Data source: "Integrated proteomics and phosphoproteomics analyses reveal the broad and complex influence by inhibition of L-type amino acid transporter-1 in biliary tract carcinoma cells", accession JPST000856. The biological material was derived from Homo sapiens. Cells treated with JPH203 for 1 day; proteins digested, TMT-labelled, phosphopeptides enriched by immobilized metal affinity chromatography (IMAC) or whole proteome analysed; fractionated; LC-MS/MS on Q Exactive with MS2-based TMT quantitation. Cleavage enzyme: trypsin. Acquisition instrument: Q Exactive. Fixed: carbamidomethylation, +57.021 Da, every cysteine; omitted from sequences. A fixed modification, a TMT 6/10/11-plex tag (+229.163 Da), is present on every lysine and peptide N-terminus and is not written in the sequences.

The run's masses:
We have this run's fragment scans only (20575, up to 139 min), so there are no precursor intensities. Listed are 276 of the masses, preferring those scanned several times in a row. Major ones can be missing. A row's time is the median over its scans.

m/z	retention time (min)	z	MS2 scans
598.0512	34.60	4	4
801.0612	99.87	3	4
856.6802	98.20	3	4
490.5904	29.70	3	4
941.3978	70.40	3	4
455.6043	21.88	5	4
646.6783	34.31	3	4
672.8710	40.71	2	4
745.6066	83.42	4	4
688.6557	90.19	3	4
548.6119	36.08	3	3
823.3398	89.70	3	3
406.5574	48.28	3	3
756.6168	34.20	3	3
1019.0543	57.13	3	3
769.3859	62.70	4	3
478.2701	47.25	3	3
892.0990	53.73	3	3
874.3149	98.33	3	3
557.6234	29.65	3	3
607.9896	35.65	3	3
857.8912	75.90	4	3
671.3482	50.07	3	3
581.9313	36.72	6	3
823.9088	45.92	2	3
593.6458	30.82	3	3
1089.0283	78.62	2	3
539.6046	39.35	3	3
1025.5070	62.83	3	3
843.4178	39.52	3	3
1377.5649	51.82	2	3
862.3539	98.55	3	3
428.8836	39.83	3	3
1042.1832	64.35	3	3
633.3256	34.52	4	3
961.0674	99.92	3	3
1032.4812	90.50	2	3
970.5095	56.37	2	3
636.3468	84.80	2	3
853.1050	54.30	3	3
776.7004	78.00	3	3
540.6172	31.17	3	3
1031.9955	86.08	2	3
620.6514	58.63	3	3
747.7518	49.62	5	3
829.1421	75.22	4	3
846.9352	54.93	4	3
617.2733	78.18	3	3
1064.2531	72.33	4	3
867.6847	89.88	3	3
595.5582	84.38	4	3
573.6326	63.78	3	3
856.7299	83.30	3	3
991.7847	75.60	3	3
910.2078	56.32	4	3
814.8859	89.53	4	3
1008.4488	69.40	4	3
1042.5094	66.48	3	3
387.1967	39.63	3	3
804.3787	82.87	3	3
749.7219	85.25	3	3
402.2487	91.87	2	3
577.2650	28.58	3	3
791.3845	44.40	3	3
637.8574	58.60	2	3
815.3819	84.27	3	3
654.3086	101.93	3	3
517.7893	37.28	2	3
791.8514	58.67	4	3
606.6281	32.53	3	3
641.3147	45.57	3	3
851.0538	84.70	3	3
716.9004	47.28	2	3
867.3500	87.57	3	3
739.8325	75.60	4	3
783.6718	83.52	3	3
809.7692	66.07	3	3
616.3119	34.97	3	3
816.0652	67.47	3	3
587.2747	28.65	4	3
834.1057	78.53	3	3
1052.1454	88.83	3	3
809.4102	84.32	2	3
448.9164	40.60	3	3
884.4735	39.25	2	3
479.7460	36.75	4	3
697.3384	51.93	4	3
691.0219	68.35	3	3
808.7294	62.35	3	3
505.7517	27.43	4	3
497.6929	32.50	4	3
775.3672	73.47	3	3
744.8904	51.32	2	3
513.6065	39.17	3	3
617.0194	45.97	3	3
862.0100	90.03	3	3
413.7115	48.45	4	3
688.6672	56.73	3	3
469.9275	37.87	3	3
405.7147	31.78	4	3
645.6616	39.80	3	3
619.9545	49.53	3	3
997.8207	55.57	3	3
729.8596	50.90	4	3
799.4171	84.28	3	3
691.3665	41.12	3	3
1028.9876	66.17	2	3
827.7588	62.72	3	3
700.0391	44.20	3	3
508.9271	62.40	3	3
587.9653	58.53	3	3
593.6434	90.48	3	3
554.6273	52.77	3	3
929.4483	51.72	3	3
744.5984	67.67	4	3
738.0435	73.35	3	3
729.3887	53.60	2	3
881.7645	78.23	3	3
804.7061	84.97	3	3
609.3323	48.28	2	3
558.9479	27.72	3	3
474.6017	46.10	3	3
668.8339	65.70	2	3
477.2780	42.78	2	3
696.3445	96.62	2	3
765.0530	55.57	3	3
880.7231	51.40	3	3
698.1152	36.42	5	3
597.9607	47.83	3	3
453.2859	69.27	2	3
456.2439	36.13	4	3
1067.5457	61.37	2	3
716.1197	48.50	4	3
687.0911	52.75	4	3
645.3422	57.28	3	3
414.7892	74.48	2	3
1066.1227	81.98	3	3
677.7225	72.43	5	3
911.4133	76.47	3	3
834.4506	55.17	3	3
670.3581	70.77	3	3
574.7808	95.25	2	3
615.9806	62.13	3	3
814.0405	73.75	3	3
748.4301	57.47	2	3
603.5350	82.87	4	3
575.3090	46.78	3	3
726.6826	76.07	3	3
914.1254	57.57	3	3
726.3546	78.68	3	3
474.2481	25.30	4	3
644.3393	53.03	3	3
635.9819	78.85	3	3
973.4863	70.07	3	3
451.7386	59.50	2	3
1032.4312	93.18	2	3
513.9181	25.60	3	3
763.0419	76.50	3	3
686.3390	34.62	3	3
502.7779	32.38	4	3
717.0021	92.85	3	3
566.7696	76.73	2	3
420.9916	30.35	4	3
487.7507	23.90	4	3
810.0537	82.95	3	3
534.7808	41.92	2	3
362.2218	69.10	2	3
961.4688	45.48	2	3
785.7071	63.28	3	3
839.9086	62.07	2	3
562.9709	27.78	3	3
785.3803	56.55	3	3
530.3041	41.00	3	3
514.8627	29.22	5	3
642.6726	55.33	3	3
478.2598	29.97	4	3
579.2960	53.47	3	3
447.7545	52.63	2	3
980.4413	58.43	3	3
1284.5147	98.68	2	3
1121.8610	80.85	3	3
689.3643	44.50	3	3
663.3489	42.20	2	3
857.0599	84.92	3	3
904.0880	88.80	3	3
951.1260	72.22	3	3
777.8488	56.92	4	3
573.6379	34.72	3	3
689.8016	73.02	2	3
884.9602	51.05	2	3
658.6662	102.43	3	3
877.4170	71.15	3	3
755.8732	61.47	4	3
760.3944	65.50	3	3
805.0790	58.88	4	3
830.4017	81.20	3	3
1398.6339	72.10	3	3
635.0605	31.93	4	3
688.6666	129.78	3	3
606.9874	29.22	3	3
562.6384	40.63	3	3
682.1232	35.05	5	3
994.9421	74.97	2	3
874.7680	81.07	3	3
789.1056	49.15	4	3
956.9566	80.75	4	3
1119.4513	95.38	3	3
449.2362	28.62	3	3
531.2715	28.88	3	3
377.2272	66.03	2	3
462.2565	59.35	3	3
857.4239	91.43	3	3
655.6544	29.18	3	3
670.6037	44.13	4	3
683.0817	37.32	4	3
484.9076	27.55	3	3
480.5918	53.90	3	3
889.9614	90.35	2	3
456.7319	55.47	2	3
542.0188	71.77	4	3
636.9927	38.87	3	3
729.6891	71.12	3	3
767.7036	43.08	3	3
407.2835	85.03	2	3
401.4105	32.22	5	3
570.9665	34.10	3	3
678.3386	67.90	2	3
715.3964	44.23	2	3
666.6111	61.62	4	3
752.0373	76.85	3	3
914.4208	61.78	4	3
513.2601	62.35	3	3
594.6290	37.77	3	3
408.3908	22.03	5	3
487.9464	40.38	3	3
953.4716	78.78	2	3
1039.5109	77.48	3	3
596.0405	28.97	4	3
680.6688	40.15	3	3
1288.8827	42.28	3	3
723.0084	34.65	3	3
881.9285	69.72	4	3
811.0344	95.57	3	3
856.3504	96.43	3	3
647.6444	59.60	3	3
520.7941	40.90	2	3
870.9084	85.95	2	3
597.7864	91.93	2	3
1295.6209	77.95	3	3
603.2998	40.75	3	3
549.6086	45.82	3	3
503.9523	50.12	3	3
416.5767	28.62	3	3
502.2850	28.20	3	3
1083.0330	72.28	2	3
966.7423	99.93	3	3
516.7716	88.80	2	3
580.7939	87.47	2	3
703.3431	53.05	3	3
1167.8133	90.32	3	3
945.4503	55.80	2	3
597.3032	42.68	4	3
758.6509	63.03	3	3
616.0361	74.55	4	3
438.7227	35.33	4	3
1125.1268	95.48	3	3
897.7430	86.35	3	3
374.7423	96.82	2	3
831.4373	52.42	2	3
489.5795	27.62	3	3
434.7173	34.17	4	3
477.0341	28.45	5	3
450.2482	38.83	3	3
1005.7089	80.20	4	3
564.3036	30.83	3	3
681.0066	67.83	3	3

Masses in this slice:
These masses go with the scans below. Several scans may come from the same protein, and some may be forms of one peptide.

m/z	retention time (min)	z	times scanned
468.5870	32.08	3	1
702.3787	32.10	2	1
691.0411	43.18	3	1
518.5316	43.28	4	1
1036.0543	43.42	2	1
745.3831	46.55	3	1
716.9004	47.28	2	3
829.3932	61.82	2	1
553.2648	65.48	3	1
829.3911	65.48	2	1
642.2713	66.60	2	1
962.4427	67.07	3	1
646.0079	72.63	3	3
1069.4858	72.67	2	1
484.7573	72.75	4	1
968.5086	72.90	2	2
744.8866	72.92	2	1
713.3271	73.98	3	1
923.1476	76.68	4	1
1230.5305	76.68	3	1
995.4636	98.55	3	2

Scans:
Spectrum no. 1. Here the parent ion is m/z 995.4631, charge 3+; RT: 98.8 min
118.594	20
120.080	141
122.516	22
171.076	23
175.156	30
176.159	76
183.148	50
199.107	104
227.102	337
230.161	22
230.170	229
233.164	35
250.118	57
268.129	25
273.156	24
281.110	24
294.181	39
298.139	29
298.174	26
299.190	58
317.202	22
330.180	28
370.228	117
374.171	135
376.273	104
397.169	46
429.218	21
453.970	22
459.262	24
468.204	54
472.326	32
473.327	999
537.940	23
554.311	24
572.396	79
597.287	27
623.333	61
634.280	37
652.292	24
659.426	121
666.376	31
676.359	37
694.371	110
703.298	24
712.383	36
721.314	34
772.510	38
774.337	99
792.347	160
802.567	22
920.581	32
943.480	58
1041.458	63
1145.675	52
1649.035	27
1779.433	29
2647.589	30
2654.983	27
Explained peaks: y1 +K at 376.273, y2 +P at 473.327, y3 +V at 572.396, y4 +S at 659.426, y5 +L at 772.510, y8 +PEF at 1145.675, y10(2+) +DA at 666.376, b1 +S(+79.97) at 397.169, b2 +A at 468.204, b4 +PS at 652.292, b2-H3PO4 at 370.228, b4-H3PO4 at 554.311, b4-H2O at 634.280, b5-H2O at 721.314, b6-H3PO4 at 712.383, b6-H2O at 792.347, internal PE-CO at 199.107, internal PE at 227.102, internal APE at 298.139, internal PLS at 298.174, internal PEF at 374.171, Imm-F at 120.080, intact tag at 230.170
Candidates:
1) S(+79.97)APSSAPS(+79.97)T(+79.97)PLSTDAPEFLSVPK [25%]
2) S(+79.97)APSSAPST(+79.97)PLS(+79.97)TDAPEFLSVPK [20%]
3) S(+79.97)APSS(+79.97)APST(+79.97)PLSTDAPEFLSVPK [20%]
4) S(+79.97)APSSAPST(+79.97)PLST(+79.97)DAPEFLSVPK [10%]
Source protein: Cytoplasmic phosphatidylinositol transfer protein 1 (PITPNC1, Q9UKF7), if the peptide is right

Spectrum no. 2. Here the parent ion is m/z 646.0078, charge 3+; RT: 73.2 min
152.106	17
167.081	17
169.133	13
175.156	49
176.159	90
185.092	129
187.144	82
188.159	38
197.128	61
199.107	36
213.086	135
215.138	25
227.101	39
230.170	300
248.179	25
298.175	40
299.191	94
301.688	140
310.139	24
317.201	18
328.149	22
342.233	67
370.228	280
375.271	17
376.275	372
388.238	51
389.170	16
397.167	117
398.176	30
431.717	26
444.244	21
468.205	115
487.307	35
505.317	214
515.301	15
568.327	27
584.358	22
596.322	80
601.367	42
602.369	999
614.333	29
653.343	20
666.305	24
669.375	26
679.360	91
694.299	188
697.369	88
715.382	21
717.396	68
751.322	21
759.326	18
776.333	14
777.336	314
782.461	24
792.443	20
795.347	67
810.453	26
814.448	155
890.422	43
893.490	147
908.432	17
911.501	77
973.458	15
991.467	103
Explained peaks: y1 +K at 376.275, y2 +E at 505.317, y3 +P at 602.369, y3(2+) at 301.688, y4 +D at 717.396, y5 +P at 814.448, b1 +S(+79.97) at 397.167, b2 +A at 468.205, b4 +PE at 694.299, b5 +T at 795.347, b6 +L at 908.432, y2-H2O at 487.307, y3-H2O at 584.358, b2-H3PO4 at 370.228, b4-H3PO4 at 596.322, b5-H3PO4 at 697.369, b5-H2O at 777.336, b6-H3PO4 at 810.453, b6-H2O at 890.422, b7-H3PO4 at 911.501, b7-H2O at 991.467, a4 at 666.305, internal PD-CO at 185.092, internal TL-CO at 187.144, internal TL-H2O at 197.128, internal PE-CO at 199.107, internal PD at 213.086, internal TL at 215.138, internal PE at 227.101, internal PDP at 310.139, internal PET at 328.149, intact tag at 230.170
Candidates:
1) S(+79.97)APETLTLPDPEK [99%]
Source protein: Cytoplasmic phosphatidylinositol transfer protein 1 (PITPNC1, Q9UKF7)

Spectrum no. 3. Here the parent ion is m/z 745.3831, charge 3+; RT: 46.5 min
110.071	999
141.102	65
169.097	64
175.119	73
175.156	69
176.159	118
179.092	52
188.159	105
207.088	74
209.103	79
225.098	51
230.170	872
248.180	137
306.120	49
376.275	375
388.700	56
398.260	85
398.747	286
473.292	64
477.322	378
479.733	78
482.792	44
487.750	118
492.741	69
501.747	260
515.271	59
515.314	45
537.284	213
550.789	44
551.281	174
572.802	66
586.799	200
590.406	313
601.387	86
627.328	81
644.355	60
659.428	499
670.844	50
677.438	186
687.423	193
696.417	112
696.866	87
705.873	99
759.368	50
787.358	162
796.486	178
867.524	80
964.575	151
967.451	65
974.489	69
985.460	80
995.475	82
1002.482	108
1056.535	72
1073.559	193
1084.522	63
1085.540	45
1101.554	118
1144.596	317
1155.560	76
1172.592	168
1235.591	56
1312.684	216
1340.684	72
Explained peaks: y1 +K at 376.275, y2 +T at 477.322, y3 +L at 590.406, b2 +ER at 515.314, b3 +E at 644.355, b6 +CPT at 1002.482, b6(2+) at 501.747, b7 +V at 1101.554, b7(2+) at 551.281, b8 +A at 1172.592, b8(2+) at 586.799, b10 +PA at 1340.684, b10(2+) at 670.844, y4-H3PO4 at 659.428, y5-H3PO4 at 796.486, y5-H3PO4(2+) at 398.747, y6-H3PO4 at 867.524, y7-H3PO4 at 964.575, y7-H3PO4(2+) at 482.792, b3-NH3 at 627.328, b4-NH3 at 787.358, b6-NH3 at 985.460, b6-H2O(2+) at 492.741, b7-NH3 at 1084.522, b8-NH3 at 1155.560, a6 at 974.489, a7 at 1073.559, a8 at 1144.596, a10 at 1312.684, internal AP-CO at 141.102, internal AP at 169.097, internal AH at 209.103, Imm-H at 110.071, intact tag at 230.170
Candidates:
1) ERECPTVAPAHS(+79.97)LTK [99%]
Source protein: LIM and calponin homology domains-containing protein 1 (LIMCH1, Q9UPQ0)

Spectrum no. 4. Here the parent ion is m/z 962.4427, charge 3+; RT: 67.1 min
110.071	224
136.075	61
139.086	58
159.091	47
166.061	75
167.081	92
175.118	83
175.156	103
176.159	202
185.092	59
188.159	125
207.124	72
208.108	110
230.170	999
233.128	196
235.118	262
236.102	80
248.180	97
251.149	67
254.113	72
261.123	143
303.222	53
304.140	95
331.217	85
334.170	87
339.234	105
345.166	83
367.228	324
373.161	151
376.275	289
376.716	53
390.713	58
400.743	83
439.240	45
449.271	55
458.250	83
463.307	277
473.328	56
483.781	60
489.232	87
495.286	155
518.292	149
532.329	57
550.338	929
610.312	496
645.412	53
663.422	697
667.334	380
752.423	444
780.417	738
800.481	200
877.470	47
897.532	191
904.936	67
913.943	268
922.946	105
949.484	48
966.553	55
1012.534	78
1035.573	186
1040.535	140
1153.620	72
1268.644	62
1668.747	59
Explained peaks: y1 +K at 376.275, y2 +S at 463.307, y3 +S at 550.338, y4 +L at 663.422, y5 +H at 800.481, y5(2+) at 400.743, y6 +P at 897.532, y6(2+) at 449.271, b1 +H at 367.228, b2 +Q at 495.286, b3 +D at 610.312, b4 +G at 667.334, b4(2+) at 334.170, b5 +L at 780.417, b5(2+) at 390.713, b6 +P at 877.470, b6(2+) at 439.240, b7 +Y at 1040.535, b8 +I at 1153.620, b9 +D at 1268.644, y3-H2O at 532.329, y4-H2O at 645.412, y7-H3PO4 at 966.553, y7-H3PO4(2+) at 483.781, a1 at 339.234, a5 at 752.423, a7 at 1012.534, internal SP-H2O at 167.081, internal SP at 185.092, internal PH-CO at 207.124, internal PY-CO at 233.128, internal PH at 235.118, internal HL at 251.149, internal PY at 261.123, internal PYID at 489.232, Imm-H at 110.071, Imm-Y at 136.075, intact tag at 230.170
Candidates:
1) HQDGLPYIDDSPSS(+79.97)S(+79.97)PHLSSK [50%]
2) HQDGLPYIDDS(+79.97)PSSS(+79.97)PHLSSK [30%]
3) HQDGLPYIDDSPS(+79.97)SS(+79.97)PHLSSK [15%]
Source protein: Breakpoint cluster region protein (BCR, P11274)

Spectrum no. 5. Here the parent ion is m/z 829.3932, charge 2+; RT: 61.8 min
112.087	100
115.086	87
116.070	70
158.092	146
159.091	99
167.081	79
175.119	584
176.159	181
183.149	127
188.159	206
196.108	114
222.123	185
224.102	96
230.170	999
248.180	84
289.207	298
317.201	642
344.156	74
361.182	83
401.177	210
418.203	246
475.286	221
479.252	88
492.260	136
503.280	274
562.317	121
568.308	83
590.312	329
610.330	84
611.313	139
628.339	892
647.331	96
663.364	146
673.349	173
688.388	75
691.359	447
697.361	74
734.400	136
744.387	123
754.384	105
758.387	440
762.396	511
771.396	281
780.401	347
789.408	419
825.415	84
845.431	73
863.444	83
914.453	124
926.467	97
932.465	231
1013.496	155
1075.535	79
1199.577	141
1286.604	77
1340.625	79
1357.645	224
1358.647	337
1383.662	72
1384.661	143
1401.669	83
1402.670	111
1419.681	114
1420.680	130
Explained peaks: y1 +R at 175.119, y3 +GE at 361.182, y4 +G at 418.203, y6 +PL at 628.339, b1 +S at 317.201, b2 +W at 503.280, b3 +S at 590.312, b4 +T at 691.359, b5 +A at 762.396, b6 +T at 863.444, y1-NH3 at 158.092, y3-NH3 at 344.156, y4-NH3 at 401.177, y6-H2O at 610.330, y6-NH3 at 611.313, y7-H3PO4 at 697.361, b4-H2O at 673.349, b5-H2O at 744.387, b6-H2O at 845.431, b7-H3PO4 at 932.465, a1 at 289.207, a2 at 475.286, a3 at 562.317, a4 at 663.364, a5 at 734.400, parent-H3PO4(2+) at 780.401, Imm-R-NH3 at 112.087, Imm-W at 159.091, intact tag at 230.170
Candidates:
1) SWSTATS(+79.97)PLGGER [99%]
Source protein: LIM and calponin homology domains-containing protein 1 (LIMCH1, Q9UPQ0)

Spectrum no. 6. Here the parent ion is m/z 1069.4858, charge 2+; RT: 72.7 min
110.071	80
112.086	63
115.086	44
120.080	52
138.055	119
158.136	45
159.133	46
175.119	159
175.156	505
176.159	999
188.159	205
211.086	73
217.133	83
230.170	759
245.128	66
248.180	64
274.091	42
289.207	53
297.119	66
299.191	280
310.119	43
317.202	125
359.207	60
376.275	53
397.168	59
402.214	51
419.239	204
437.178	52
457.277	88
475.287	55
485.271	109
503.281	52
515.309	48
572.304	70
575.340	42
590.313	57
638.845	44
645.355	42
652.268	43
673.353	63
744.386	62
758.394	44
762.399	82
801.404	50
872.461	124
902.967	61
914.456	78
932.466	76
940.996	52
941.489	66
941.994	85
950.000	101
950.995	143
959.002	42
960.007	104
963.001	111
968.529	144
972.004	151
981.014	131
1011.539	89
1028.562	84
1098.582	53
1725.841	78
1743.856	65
Relative to scan 5, the neutral mass is about 480.19 Da heavier. The peaks in common include scan 5's b1, b2, b3, b5 and y1.
Explained peaks: y1 +R at 175.119, y3 +PF at 419.239, y4 +R at 575.340, y9 at 1028.562, b1 +S at 317.202, b2 +W at 503.281, b3 +S at 590.313, b5 +TA at 762.399, y3-NH3 at 402.214, y7-NH3 at 801.404, y9-NH3 at 1011.539, b2-H2O at 485.271, b3-H2O at 572.304, b4-H2O at 673.353, b5-H2O at 744.386, a1 at 289.207, a2 at 475.287, Imm-R-NH3 at 112.086, Imm-F at 120.080, intact tag at 230.170
Candidates:
1) SWSTAT(+79.97)S(+79.97)PLGGERPFR [85%]
2) SWST(+79.97)ATS(+79.97)PLGGERPFR [5%]
Source protein: LIM and calponin homology domains-containing protein 1 (LIMCH1, Q9UPQ0)

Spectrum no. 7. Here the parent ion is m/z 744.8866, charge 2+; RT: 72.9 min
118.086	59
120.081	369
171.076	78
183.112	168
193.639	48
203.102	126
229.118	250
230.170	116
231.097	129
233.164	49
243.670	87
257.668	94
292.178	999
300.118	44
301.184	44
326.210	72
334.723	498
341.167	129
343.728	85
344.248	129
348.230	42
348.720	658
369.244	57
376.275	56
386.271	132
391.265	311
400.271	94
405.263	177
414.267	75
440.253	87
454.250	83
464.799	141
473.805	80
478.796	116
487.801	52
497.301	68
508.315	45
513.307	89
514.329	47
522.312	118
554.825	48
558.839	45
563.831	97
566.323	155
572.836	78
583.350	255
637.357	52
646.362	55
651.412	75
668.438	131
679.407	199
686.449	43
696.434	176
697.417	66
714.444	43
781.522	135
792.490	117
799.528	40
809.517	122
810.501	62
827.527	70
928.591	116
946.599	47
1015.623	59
Explained peaks: y1 +V at 118.086, b1 +R at 386.271, b2 +Q at 514.329, b5(2+) +S(+79.97)IL at 454.250, y2-H2O at 229.118, b2-NH3 at 497.301, b3-H3PO4 at 583.350, b4-H3PO4 at 696.434, b5-H3PO4 at 809.517, b5-H3PO4(2+) at 405.263, b6-H3PO4(2+) at 478.796, b7-H3PO4(2+) at 522.312, b8-H3PO4(2+) at 572.836, b9-H3PO4(2+) at 637.357, Imm-F at 120.081, intact tag at 230.170
Candidates:
1) RQS(+79.97)ILFSTEV [95%]
Source protein: Breakpoint cluster region protein (BCR, P11274)

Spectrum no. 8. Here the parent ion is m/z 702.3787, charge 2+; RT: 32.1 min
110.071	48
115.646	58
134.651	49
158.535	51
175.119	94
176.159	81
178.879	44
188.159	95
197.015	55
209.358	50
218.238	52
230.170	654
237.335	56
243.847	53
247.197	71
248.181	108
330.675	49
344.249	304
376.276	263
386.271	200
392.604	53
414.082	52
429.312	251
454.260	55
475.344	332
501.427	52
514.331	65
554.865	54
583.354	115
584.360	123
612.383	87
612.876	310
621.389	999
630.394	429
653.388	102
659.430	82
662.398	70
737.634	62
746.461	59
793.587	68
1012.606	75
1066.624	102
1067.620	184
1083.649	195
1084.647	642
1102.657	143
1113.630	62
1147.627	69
Explained peaks: y1 +K at 376.276, y2 +V at 475.344, b1 +R at 386.271, b2 +Q at 514.331, y4-CH4SO at 659.430, b3-H3PO4 at 583.354, parent-H3PO4(2+) at 653.388, intact tag at 230.170
Candidates:
1) RQS(+79.97)M(+15.99)TVK [50%]
2) RQSM(+15.99)T(+79.97)VK [40%]
Source protein: Breakpoint cluster region protein (BCR, P11274)

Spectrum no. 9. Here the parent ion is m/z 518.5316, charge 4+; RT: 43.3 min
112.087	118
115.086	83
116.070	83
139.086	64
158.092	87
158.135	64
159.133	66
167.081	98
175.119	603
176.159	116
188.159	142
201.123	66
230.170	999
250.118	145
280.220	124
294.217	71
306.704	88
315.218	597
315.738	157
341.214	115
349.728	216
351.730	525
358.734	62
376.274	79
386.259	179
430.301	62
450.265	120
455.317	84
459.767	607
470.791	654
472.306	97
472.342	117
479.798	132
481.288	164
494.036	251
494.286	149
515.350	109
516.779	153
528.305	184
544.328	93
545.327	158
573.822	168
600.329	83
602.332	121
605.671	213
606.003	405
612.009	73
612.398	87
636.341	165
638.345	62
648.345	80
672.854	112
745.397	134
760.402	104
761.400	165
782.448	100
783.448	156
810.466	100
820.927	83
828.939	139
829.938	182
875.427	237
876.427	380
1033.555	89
Explained peaks: y1 +R at 175.119, y3(2+) +PK at 315.218, b1(2+) +K at 294.217, b2(2+) +D at 351.730, b4(2+) +TD at 459.767, b5 +D at 1033.555, b6(2+) +I at 573.822, b7(2+) +E at 638.345, y1-NH3 at 158.092, y2-NH3 at 515.350, y3-NH3 at 612.398, y3-NH3(2+) at 306.704, y4-H3PO4(2+) at 349.728, y6-H3PO4(2+) at 470.791, y7-H3PO4(2+) at 528.305, y9-H3PO4(2+) at 636.341, b8-H3PO4(2+) at 672.854, parent-H3PO4(4+) at 494.036, internal PK at 455.317, Imm-R-NH3 at 112.087, intact tag at 230.170, parent-H3PO4(4+) isotope at 494.286
Candidates:
1) KDTDDIES(+79.97)PKR [99%]
Source protein: LIM and calponin homology domains-containing protein 1 (LIMCH1, Q9UPQ0)

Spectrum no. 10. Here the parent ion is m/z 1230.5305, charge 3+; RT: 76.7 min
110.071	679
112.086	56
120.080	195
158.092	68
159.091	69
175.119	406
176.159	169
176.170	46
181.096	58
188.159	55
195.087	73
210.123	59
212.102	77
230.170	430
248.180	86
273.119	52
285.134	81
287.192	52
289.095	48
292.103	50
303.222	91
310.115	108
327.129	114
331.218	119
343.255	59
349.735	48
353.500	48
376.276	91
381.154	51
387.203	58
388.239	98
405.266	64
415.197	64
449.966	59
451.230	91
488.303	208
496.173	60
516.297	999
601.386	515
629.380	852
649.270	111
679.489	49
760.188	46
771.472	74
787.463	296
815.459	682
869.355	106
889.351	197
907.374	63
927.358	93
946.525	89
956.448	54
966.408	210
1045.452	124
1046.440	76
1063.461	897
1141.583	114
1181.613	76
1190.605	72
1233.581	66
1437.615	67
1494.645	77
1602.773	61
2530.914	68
Explained peaks: y1 +R at 175.119, y3(2+) +AD at 181.096, y6 +GCA at 649.270, y8 +GY at 869.355, y9 +P at 966.408, y10 +P at 1063.461, b1 +T at 331.218, b2 +G at 388.239, b3 +Q at 516.297, b4 +I at 629.380, b5 +W at 815.459, b8 +PND at 1141.583, b13 at 1602.773, b16(2+) +HGD at 956.448, y1-NH3 at 158.092, y2-NH3 at 273.119, y4-NH3 at 415.197, y10-H2O at 1045.452, y10-NH3 at 1046.440, y14-H3PO4 at 1437.615, y15-H3PO4 at 1494.645, a1 at 303.222, a3 at 488.303, a4 at 601.386, a5 at 787.463, internal HG at 195.087, internal PN at 212.102, internal FH at 285.134, internal GCA at 289.095, internal HGD at 310.115, internal PND at 327.129, internal HGDA at 381.154, Imm-H at 110.071, Imm-R-NH3 at 112.086, Imm-F at 120.080, Imm-W at 159.091, intact tag at 230.170
Candidates:
1) TGQIWPNDGEGAFHGDADGSFGT(+79.97)PPGYGCAADR [80%]
2) TGQIWPNDGEGAFHGDADGS(+79.97)FGTPPGYGCAADR [15%]
Source protein: Breakpoint cluster region protein (BCR, P11274)

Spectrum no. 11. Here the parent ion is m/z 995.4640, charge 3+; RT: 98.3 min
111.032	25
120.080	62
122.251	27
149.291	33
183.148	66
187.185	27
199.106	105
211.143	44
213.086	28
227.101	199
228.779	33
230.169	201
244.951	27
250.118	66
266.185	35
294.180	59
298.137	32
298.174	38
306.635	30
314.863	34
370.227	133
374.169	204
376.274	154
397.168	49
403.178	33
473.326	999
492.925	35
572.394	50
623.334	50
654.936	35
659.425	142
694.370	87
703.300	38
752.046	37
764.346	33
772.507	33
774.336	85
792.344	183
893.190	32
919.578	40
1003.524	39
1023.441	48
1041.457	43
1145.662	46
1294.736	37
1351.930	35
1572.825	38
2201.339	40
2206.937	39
Explained peaks: y1 +K at 376.274, y2 +P at 473.326, y3 +V at 572.394, y4 +S at 659.425, y5 +L at 772.507, y6 +F at 919.578, y8 +PE at 1145.662, b1 +S(+79.97) at 397.168, b2-H3PO4 at 370.227, b6-H3PO4 at 792.344, internal PL-CO at 183.148, internal PE-CO at 199.106, internal PL at 211.143, internal PE at 227.101, internal APE at 298.137, internal PLS at 298.174, internal PEF at 374.169, Imm-F at 120.080, intact tag at 230.169
Candidates:
1) S(+79.97)APSS(+79.97)APST(+79.97)PLSTDAPEFLSVPK [30%]
2) S(+79.97)APS(+79.97)SAPST(+79.97)PLSTDAPEFLSVPK [15%]
3) S(+79.97)APSS(+79.97)APS(+79.97)TPLSTDAPEFLSVPK [10%]
4) S(+79.97)APSS(+79.97)APSTPLS(+79.97)TDAPEFLSVPK [5%]
Source protein: Cytoplasmic phosphatidylinositol transfer protein 1 (PITPNC1, Q9UKF7), if the peptide is right

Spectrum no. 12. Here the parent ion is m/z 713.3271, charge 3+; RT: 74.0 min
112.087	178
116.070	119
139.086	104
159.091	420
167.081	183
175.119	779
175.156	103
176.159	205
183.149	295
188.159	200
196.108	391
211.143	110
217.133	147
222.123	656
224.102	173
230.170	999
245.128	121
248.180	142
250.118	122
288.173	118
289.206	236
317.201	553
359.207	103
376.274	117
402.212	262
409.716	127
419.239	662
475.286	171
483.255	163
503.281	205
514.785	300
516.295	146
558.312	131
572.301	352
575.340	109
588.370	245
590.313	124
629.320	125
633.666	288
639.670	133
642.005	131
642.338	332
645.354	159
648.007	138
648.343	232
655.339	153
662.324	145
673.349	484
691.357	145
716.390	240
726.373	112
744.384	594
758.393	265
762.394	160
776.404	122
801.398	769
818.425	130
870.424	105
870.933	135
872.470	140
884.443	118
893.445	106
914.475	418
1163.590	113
The same neutral mass as scan 6, in a different charge state. Recurring here: that scan's b1, b2, b3, b5, y1, y3 and y4.
Explained peaks: y1 +R at 175.119, y3 +PF at 419.239, y4 +R at 575.340, y4(2+) at 288.173, y7 +GGE at 818.425, y7(2+) at 409.716, y9(2+) +PL at 514.785, b1 +S at 317.201, b2 +W at 503.281, b3 +S at 590.313, b4 +T at 691.357, b5 +A at 762.394, y3-NH3 at 402.212, y4-NH3 at 558.312, y7-NH3 at 801.398, y8-NH3 at 914.475, b3-H2O at 572.301, b4-H2O at 673.349, b5-H2O at 744.384, a1 at 289.206, a2 at 475.286, internal PL-CO at 183.149, internal PL at 211.143, internal PF-CO at 217.133, internal PF at 245.128, Imm-R-NH3 at 112.087, Imm-W at 159.091, intact tag at 230.170
Candidates:
1) SWSTAT(+79.97)S(+79.97)PLGGERPFR [98%]
Source protein: LIM and calponin homology domains-containing protein 1 (LIMCH1, Q9UPQ0)

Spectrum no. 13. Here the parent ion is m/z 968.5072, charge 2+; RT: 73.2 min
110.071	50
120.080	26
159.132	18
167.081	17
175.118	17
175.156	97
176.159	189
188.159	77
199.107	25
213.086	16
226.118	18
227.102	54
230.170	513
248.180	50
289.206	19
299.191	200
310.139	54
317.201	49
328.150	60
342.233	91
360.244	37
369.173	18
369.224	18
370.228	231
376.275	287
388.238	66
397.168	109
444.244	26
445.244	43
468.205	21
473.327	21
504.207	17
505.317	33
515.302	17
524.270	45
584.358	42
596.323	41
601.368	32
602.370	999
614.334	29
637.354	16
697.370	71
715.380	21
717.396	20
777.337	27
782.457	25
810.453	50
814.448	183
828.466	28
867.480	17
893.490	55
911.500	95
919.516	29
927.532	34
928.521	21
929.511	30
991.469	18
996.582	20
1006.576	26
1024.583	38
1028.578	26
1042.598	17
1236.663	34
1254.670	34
Same neutral mass as scan 2, at another charge and at about the same time. The peaks in common include that scan's b1, b2, y1, y2, y3, y4 and y5.
Explained peaks: y1 +K at 376.275, y2 +E at 505.317, y3 +P at 602.370, y4 +D at 717.396, y5 +P at 814.448, y6 +L at 927.532, y7 +T at 1028.578, b1 +S(+79.97) at 397.168, b2 +A at 468.205, y3-H2O at 584.358, b2-H3PO4 at 370.228, b4-H3PO4 at 596.323, b5-H3PO4 at 697.370, b5-H2O at 777.337, b6-H3PO4 at 810.453, b7-H3PO4 at 911.500, b7-H2O at 991.469, b8-H3PO4 at 1024.583, b10-H3PO4 at 1236.663, a1 at 369.173, parent-H3PO4(2+) at 919.516, internal PE-CO at 199.107, internal PD at 213.086, internal PE at 227.102, internal PDP at 310.139, internal PET at 328.150, intact tag at 230.170
Candidates:
1) S(+79.97)APETLTLPDPEK [80%]
2) SAPET(+79.97)LTLPDPEK [10%]
3) SAPETLT(+79.97)LPDPEK [5%]
Source protein: Cytoplasmic phosphatidylinositol transfer protein 1 (PITPNC1, Q9UKF7)

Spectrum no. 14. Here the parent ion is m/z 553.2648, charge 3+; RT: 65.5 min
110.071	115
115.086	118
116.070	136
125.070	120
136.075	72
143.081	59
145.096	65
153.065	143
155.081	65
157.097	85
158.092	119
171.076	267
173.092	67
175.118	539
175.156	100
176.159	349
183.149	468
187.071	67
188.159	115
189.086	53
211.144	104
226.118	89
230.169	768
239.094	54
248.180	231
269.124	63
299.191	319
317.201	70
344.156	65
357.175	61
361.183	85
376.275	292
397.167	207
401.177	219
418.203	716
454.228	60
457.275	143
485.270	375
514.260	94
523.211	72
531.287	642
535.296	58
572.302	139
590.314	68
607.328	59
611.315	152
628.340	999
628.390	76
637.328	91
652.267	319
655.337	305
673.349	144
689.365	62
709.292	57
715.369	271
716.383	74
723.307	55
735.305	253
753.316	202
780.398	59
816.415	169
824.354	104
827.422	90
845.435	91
Same neutral mass as scan 5, in a different charge state, but 4 min later. A modification may sit on another residue here, which would move the fragments between the two sites. Shared peaks include scan 5's y1, y3, y4 and y6.
Explained peaks: y1 +R at 175.118, y3 +GE at 361.183, y4 +G at 418.203, y5 +L at 531.287, y6 +P at 628.340, y7 +S at 715.369, y8 +T at 816.415, b1 +S(+79.97) at 397.167, y1-NH3 at 158.092, y3-NH3 at 344.156, y4-NH3 at 401.177, y5-NH3 at 514.260, y6-NH3 at 611.315, b2-H3PO4 at 485.270, b3-H3PO4 at 572.302, b3-H2O at 652.267, b4-H3PO4 at 673.349, b4-H2O at 753.316, b5-H2O at 824.354, b6-H3PO4 at 845.435, internal TA-CO at 145.096, internal TA-H2O at 155.081, internal ST-H2O at 171.076, internal TA at 173.092, internal PL-CO at 183.149, internal GE at 187.071, internal ST at 189.086, internal PL at 211.144, internal ATSP at 357.175, internal PLGGE at 454.228, intact tag at 230.169
Candidates:
1) S(+79.97)WSTATSPLGGER [95%]
Source protein: LIM and calponin homology domains-containing protein 1 (LIMCH1, Q9UPQ0)

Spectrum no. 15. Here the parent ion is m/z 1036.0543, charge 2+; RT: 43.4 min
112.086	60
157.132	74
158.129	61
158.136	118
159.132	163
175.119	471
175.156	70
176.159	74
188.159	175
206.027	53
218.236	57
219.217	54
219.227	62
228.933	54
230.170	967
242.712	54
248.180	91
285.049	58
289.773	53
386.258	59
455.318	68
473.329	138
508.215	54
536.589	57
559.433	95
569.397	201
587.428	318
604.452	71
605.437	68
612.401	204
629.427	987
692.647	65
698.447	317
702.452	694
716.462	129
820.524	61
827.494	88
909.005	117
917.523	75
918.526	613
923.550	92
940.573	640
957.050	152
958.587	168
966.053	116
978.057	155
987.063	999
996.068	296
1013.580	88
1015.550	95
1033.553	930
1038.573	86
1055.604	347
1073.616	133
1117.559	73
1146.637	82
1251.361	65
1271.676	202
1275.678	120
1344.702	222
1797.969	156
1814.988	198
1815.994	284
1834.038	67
Explained peaks: y1 +R at 175.119, y3 +PK at 629.427, b1 +K at 587.428, b2 +D at 702.452, b4 +TD at 918.526, b5 +D at 1033.553, b6 +I at 1146.637, b7 +E at 1275.678, y3-NH3 at 612.401, y4-H3PO4 at 698.447, y5-H3PO4 at 827.494, y6-H3PO4 at 940.573, y7-H3PO4 at 1055.604, y9-H3PO4 at 1271.676, b5-H2O at 1015.550, b8-H3PO4 at 1344.702, a1 at 559.433, parent-H3PO4(2+) at 987.063, internal PK at 455.318, Imm-R-NH3 at 112.086, intact tag at 230.170
Candidates:
1) KDTDDIES(+79.97)PKR [99%]
Source protein: LIM and calponin homology domains-containing protein 1 (LIMCH1, Q9UPQ0)

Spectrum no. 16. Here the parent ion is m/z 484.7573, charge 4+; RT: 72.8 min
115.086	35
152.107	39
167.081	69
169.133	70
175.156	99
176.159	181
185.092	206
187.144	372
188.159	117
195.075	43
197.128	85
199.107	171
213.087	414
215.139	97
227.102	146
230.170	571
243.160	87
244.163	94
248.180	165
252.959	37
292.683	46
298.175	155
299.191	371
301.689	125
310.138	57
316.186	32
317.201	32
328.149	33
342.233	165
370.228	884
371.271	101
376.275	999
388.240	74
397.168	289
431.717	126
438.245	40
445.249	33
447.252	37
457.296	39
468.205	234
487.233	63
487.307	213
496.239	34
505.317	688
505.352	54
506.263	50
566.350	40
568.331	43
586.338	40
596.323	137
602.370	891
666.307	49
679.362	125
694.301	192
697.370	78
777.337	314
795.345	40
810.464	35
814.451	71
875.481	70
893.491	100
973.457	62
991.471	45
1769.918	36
The same neutral mass as scan 2, in a different charge state and at about the same time. Recurring here: that scan's b2, b4, b5, y1, y2, y3, y3(2+) and y5.
Explained peaks: y1 +K at 376.275, y2 +E at 505.317, y3 +P at 602.370, y3(2+) at 301.689, y5 +PD at 814.451, b1 +S(+79.97) at 397.168, b2 +A at 468.205, b4 +PE at 694.301, b5 +T at 795.345, y2-H2O at 487.307, y3-H2O(2+) at 292.683, b2-H3PO4 at 370.228, b4-H3PO4 at 596.323, b5-H3PO4 at 697.370, b5-H2O at 777.337, b7-H2O at 991.471, a4 at 666.307, internal PD-CO at 185.092, internal TL-CO at 187.144, internal TL-H2O at 197.128, internal PE-CO at 199.107, internal PD at 213.087, internal TL at 215.139, internal PE at 227.102, internal TLT-H2O at 298.175, internal PDP at 310.138, internal TLT at 316.186, internal PET at 328.149, intact tag at 230.170
Candidates:
1) S(+79.97)APETLTLPDPEK [99%]
Source protein: Cytoplasmic phosphatidylinositol transfer protein 1 (PITPNC1, Q9UKF7)

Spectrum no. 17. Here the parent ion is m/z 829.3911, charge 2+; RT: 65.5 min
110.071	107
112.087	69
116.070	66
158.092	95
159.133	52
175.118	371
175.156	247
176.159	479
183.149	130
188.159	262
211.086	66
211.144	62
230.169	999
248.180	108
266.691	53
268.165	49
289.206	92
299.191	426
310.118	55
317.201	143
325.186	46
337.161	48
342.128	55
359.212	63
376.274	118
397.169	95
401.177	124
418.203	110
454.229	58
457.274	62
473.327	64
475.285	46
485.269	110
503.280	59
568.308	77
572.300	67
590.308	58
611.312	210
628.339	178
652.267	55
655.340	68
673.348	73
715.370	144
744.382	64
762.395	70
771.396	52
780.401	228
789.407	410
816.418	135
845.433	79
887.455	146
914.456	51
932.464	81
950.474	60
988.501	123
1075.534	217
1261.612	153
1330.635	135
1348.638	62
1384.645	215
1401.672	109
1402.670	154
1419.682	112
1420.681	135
The same precursor as scan 5, but 4 min later. A modification may sit on another residue here, which would move the fragments between the two sites. Recurring here: scan 5's y1, y4 and y6.
Explained peaks: y1 +R at 175.118, y4 +GGE at 418.203, y6 +PL at 628.339, y7 +S at 715.370, y8 +T at 816.418, y9 +A at 887.455, y10 +T at 988.501, y11 +S at 1075.534, y12 +W at 1261.612, b1 +S(+79.97) at 397.169, y1-NH3 at 158.092, y4-NH3 at 401.177, y6-NH3 at 611.312, b2-H3PO4 at 485.269, b3-H3PO4 at 572.300, b3-H2O at 652.267, b4-H3PO4 at 673.348, b5-H3PO4 at 744.382, b6-H3PO4 at 845.433, b7-H3PO4 at 932.464, parent-H3PO4(2+) at 780.401, internal PLG at 268.165, internal PLGG at 325.186, internal PLGGE at 454.229, Imm-R-NH3 at 112.087, intact tag at 230.169
Candidates:
1) S(+79.97)WSTATSPLGGER [99%]
Source protein: LIM and calponin homology domains-containing protein 1 (LIMCH1, Q9UPQ0)

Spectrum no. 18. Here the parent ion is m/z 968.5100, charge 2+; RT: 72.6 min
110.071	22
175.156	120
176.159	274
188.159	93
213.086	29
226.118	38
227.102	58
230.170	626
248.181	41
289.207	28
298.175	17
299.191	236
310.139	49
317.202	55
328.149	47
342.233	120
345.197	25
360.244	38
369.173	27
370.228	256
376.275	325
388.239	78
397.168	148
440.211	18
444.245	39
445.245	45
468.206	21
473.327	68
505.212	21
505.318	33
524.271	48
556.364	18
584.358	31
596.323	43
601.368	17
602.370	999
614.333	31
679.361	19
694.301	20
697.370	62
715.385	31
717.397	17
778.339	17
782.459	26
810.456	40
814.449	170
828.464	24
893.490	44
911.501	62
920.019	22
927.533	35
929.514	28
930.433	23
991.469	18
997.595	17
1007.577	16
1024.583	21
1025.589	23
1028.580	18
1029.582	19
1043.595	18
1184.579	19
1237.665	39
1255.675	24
The same neutral mass as scan 2, at another charge. Recurring here: that scan's b1, b2, b4, y1, y2, y3, y4 and y5.
Explained peaks: y1 +K at 376.275, y2 +E at 505.318, y3 +P at 602.370, y4 +D at 717.397, y5 +P at 814.449, y6 +L at 927.533, y7 +T at 1028.580, b1 +S(+79.97) at 397.168, b2 +A at 468.206, b4 +PE at 694.301, y3-H2O at 584.358, b2-H3PO4 at 370.228, b4-H3PO4 at 596.323, b5-H3PO4 at 697.370, b6-H3PO4 at 810.456, b7-H3PO4 at 911.501, b7-H2O at 991.469, b8-H3PO4 at 1024.583, a1 at 369.173, a2 at 440.211, internal PD at 213.086, internal PE at 227.102, internal PDP at 310.139, internal PET at 328.149, intact tag at 230.170, b8-H3PO4 isotope at 1025.589, y7 isotope at 1029.582
Candidates:
1) S(+79.97)APETLTLPDPEK [85%]
2) SAPETLT(+79.97)LPDPEK [5%]
3) SAPET(+79.97)LTLPDPEK [5%]
Source protein: Cytoplasmic phosphatidylinositol transfer protein 1 (PITPNC1, Q9UKF7)

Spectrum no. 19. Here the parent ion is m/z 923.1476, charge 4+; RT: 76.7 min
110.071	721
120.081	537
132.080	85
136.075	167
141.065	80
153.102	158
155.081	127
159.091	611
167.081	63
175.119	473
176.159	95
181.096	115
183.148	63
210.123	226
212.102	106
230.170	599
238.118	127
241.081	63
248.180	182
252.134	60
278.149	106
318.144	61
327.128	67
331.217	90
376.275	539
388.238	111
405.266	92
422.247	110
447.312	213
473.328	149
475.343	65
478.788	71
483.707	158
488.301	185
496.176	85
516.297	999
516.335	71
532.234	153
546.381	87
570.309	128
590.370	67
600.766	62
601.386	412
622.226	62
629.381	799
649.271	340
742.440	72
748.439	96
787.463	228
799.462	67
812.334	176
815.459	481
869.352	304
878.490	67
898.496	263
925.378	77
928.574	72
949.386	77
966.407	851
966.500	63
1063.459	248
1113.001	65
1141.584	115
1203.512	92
Explained peaks: y1 +R at 175.119, y3(2+) +AD at 181.096, y6 +GCA at 649.271, y7 +Y at 812.334, y8 +G at 869.352, y9 +P at 966.407, y9(2+) at 483.707, y10 +P at 1063.459, y10(2+) at 532.234, b1 +T at 331.217, b2 +G at 388.238, b3 +Q at 516.297, b4 +I at 629.381, b5 +W at 815.459, b8 +PND at 1141.584, y9-NH3 at 949.386, y12-H3PO4 at 1203.512, a3 at 488.301, a4 at 601.386, a5 at 787.463, internal PG at 155.081, internal PN at 212.102, internal PPG at 252.134, internal PGY at 318.144, internal PND at 327.128, Imm-H at 110.071, Imm-F at 120.081, Imm-Y at 136.075, Imm-W at 159.091, intact tag at 230.170
Candidates:
1) TGQIWPNDGEGAFHGDADGSFGT(+79.97)PPGYGCAADR [80%]
2) TGQIWPNDGEGAFHGDADGS(+79.97)FGTPPGYGCAADR [5%]
Source protein: Breakpoint cluster region protein (BCR, P11274)

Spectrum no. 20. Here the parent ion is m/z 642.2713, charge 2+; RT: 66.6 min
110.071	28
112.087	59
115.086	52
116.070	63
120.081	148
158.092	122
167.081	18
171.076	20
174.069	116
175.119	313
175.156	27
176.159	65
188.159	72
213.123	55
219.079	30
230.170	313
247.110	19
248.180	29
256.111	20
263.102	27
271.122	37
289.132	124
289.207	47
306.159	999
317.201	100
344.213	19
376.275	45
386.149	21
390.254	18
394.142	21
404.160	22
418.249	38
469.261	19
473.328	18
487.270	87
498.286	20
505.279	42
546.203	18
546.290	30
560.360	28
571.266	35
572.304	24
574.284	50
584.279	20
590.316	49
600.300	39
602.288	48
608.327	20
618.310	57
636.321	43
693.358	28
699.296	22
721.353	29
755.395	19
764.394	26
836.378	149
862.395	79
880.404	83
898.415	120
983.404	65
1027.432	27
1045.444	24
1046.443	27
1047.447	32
Explained peaks: y1 +R at 175.119, y2 +M at 306.159, y5 +MFD at 699.296, b1 +S at 317.201, b2 +T at 418.249, y1-NH3 at 158.092, y2-NH3 at 289.132, y3-NH3 at 404.160, b3-H3PO4 at 487.270, b4-H3PO4 at 618.310, b6-H3PO4 at 880.404, a1 at 289.207, a2 at 390.254, internal FD at 263.102, internal MFD at 394.142, Imm-R-NH3 at 112.087, Imm-F at 120.081, intact tag at 230.170
Candidates:
1) STS(+79.97)MFDMR [98%]
Source protein: LIM and calponin homology domains-containing protein 1 (LIMCH1, Q9UPQ0)

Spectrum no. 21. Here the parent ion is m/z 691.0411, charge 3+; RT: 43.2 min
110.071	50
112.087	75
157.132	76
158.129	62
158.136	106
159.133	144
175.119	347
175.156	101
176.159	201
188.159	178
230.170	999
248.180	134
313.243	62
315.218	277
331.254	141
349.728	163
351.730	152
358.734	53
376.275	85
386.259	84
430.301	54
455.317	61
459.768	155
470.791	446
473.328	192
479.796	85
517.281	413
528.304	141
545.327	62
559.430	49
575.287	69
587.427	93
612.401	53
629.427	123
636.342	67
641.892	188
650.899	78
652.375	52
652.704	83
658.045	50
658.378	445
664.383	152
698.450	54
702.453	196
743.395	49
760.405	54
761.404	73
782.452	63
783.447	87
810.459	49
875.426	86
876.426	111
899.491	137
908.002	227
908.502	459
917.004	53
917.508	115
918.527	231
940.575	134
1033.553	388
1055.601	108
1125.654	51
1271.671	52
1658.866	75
Same neutral mass as scan 9, in a different charge state and at about the same time. The peaks in common include scan 9's b2(2+), b4(2+), b5, y1 and y3(2+).
Explained peaks: y1 +R at 175.119, y3 +PK at 629.427, y3(2+) at 315.218, b1 +K at 587.427, b2 +D at 702.453, b2(2+) at 351.730, b4 +TD at 918.527, b4(2+) at 459.768, b5 +D at 1033.553, b5(2+) at 517.281, y3-NH3 at 612.401, y4-H3PO4 at 698.450, y4-H3PO4(2+) at 349.728, y6-H3PO4 at 940.575, y6-H3PO4(2+) at 470.791, y7-H3PO4 at 1055.601, y7-H3PO4(2+) at 528.304, y9-H3PO4 at 1271.671, y9-H3PO4(2+) at 636.342, a1 at 559.430, parent-H3PO4(3+) at 658.378, internal PK at 455.317, Imm-R-NH3 at 112.087, intact tag at 230.170
Candidates:
1) KDTDDIES(+79.97)PKR [99%]
Source protein: LIM and calponin homology domains-containing protein 1 (LIMCH1, Q9UPQ0)

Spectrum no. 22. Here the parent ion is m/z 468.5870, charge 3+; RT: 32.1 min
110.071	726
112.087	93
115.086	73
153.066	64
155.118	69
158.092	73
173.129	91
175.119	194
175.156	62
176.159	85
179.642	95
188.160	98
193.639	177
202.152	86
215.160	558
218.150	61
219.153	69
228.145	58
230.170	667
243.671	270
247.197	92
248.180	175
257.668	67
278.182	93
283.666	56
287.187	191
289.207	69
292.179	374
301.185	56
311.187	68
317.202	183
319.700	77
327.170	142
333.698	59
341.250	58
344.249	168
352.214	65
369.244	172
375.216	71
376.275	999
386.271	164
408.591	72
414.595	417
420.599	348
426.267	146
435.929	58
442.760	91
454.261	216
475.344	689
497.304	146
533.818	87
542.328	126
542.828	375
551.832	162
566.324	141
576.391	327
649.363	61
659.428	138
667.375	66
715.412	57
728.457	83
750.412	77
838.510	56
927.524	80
Explained peaks: y1 +K at 376.275, y2 +V at 475.344, y3 +T at 576.391, b1 +R at 386.271, b1(2+) at 193.639, b2(2+) +Q at 257.668, y4-CH4SO at 659.428, b2-NH3 at 497.304, b3-H3PO4(2+) at 292.179, parent-H3PO4(3+) at 435.929, Imm-R-NH3 at 112.087, intact tag at 230.170
Candidates:
1) RQS(+79.97)M(+15.99)TVK [99%]
Source protein: Breakpoint cluster region protein (BCR, P11274)

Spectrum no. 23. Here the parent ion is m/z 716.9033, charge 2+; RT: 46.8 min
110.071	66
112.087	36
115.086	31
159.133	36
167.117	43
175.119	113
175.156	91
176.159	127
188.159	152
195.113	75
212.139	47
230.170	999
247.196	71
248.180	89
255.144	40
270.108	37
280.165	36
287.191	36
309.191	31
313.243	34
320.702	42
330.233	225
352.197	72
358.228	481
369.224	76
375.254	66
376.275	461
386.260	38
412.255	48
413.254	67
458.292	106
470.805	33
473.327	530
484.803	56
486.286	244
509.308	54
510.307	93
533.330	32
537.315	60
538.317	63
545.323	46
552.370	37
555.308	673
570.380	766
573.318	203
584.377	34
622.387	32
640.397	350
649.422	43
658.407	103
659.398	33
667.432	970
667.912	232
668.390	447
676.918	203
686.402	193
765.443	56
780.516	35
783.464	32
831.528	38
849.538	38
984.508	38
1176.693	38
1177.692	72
Explained peaks: y1 +K at 376.275, y2 +P at 473.327, y3 +P at 570.380, y4 +P at 667.432, y5 +L at 780.516, b1 +Q at 358.228, b2 +Q at 486.286, y3-H2O at 552.370, y4-H2O at 649.422, y6-H3PO4 at 849.538, b3-H3PO4 at 555.308, b4-H3PO4 at 668.390, b5-H3PO4 at 765.443, a1 at 330.233, a2 at 458.292, parent-H3PO4(2+) at 667.912, internal PP-CO at 167.117, internal PP at 195.113, intact tag at 230.170
Candidates:
1) QQS(+79.97)LPPPK [99%]
Source protein: LIM and calponin homology domains-containing protein 1 (LIMCH1, Q9UPQ0)

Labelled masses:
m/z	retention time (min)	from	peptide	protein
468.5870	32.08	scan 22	RQS(+79.97)M(+15.99)TVK	BCR
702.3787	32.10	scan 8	RQS(+79.97)M(+15.99)TVK (site uncertain)	BCR
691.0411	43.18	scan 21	KDTDDIES(+79.97)PKR	LIMCH1
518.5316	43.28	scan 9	KDTDDIES(+79.97)PKR	LIMCH1
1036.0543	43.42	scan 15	KDTDDIES(+79.97)PKR	LIMCH1
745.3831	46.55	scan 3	ERECPTVAPAHS(+79.97)LTK	LIMCH1
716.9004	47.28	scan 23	QQS(+79.97)LPPPK	LIMCH1
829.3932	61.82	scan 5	SWSTATS(+79.97)PLGGER	LIMCH1
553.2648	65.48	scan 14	S(+79.97)WSTATSPLGGER	LIMCH1
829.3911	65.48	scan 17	S(+79.97)WSTATSPLGGER	LIMCH1
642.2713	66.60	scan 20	STS(+79.97)MFDMR	LIMCH1
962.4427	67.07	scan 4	HQDGLPYIDDSPSS(+79.97)S(+79.97)PHLSSK (site uncertain)	BCR
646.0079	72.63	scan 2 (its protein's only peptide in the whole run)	S(+79.97)APETLTLPDPEK	PITPNC1 (rests on one peptide)
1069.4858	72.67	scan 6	SWSTAT(+79.97)S(+79.97)PLGGERPFR (site uncertain)	LIMCH1
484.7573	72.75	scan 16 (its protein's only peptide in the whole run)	S(+79.97)APETLTLPDPEK	PITPNC1 (rests on one peptide)
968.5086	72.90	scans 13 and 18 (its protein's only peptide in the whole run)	S(+79.97)APETLTLPDPEK (site uncertain)	PITPNC1 (rests on one peptide)
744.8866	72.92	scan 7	RQS(+79.97)ILFSTEV	BCR
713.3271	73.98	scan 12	SWSTAT(+79.97)S(+79.97)PLGGERPFR	LIMCH1
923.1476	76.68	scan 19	TGQIWPNDGEGAFHGDADGSFGT(+79.97)PPGYGCAADR (site uncertain)	BCR
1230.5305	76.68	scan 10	TGQIWPNDGEGAFHGDADGSFGT(+79.97)PPGYGCAADR (site uncertain)	BCR
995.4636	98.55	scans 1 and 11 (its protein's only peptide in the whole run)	S(+79.97)APSS(+79.97)APST(+79.97)PLSTDAPEFLSVPK (only a guess)	PITPNC1, if the peptide is right (rests on one peptide)

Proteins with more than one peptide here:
- Scans 3, 5, 6, 9, 12, 14, 15, 17, 20, 21 and 23: 6 peptides of LIM and calponin homology domains-containing protein 1 (LIMCH1, Q9UPQ0). These scans cover residues 162-172, 297-312, 325-332, 491-498 and 574-588 of its 1083 residues.
- Scans 4, 7, 8, 10, 19 and 22: 4 peptides of Breakpoint cluster region protein (BCR, P11274). These scans cover residues 410-442, 449-469, 696-702 and 1262-1271 of its 1271 residues.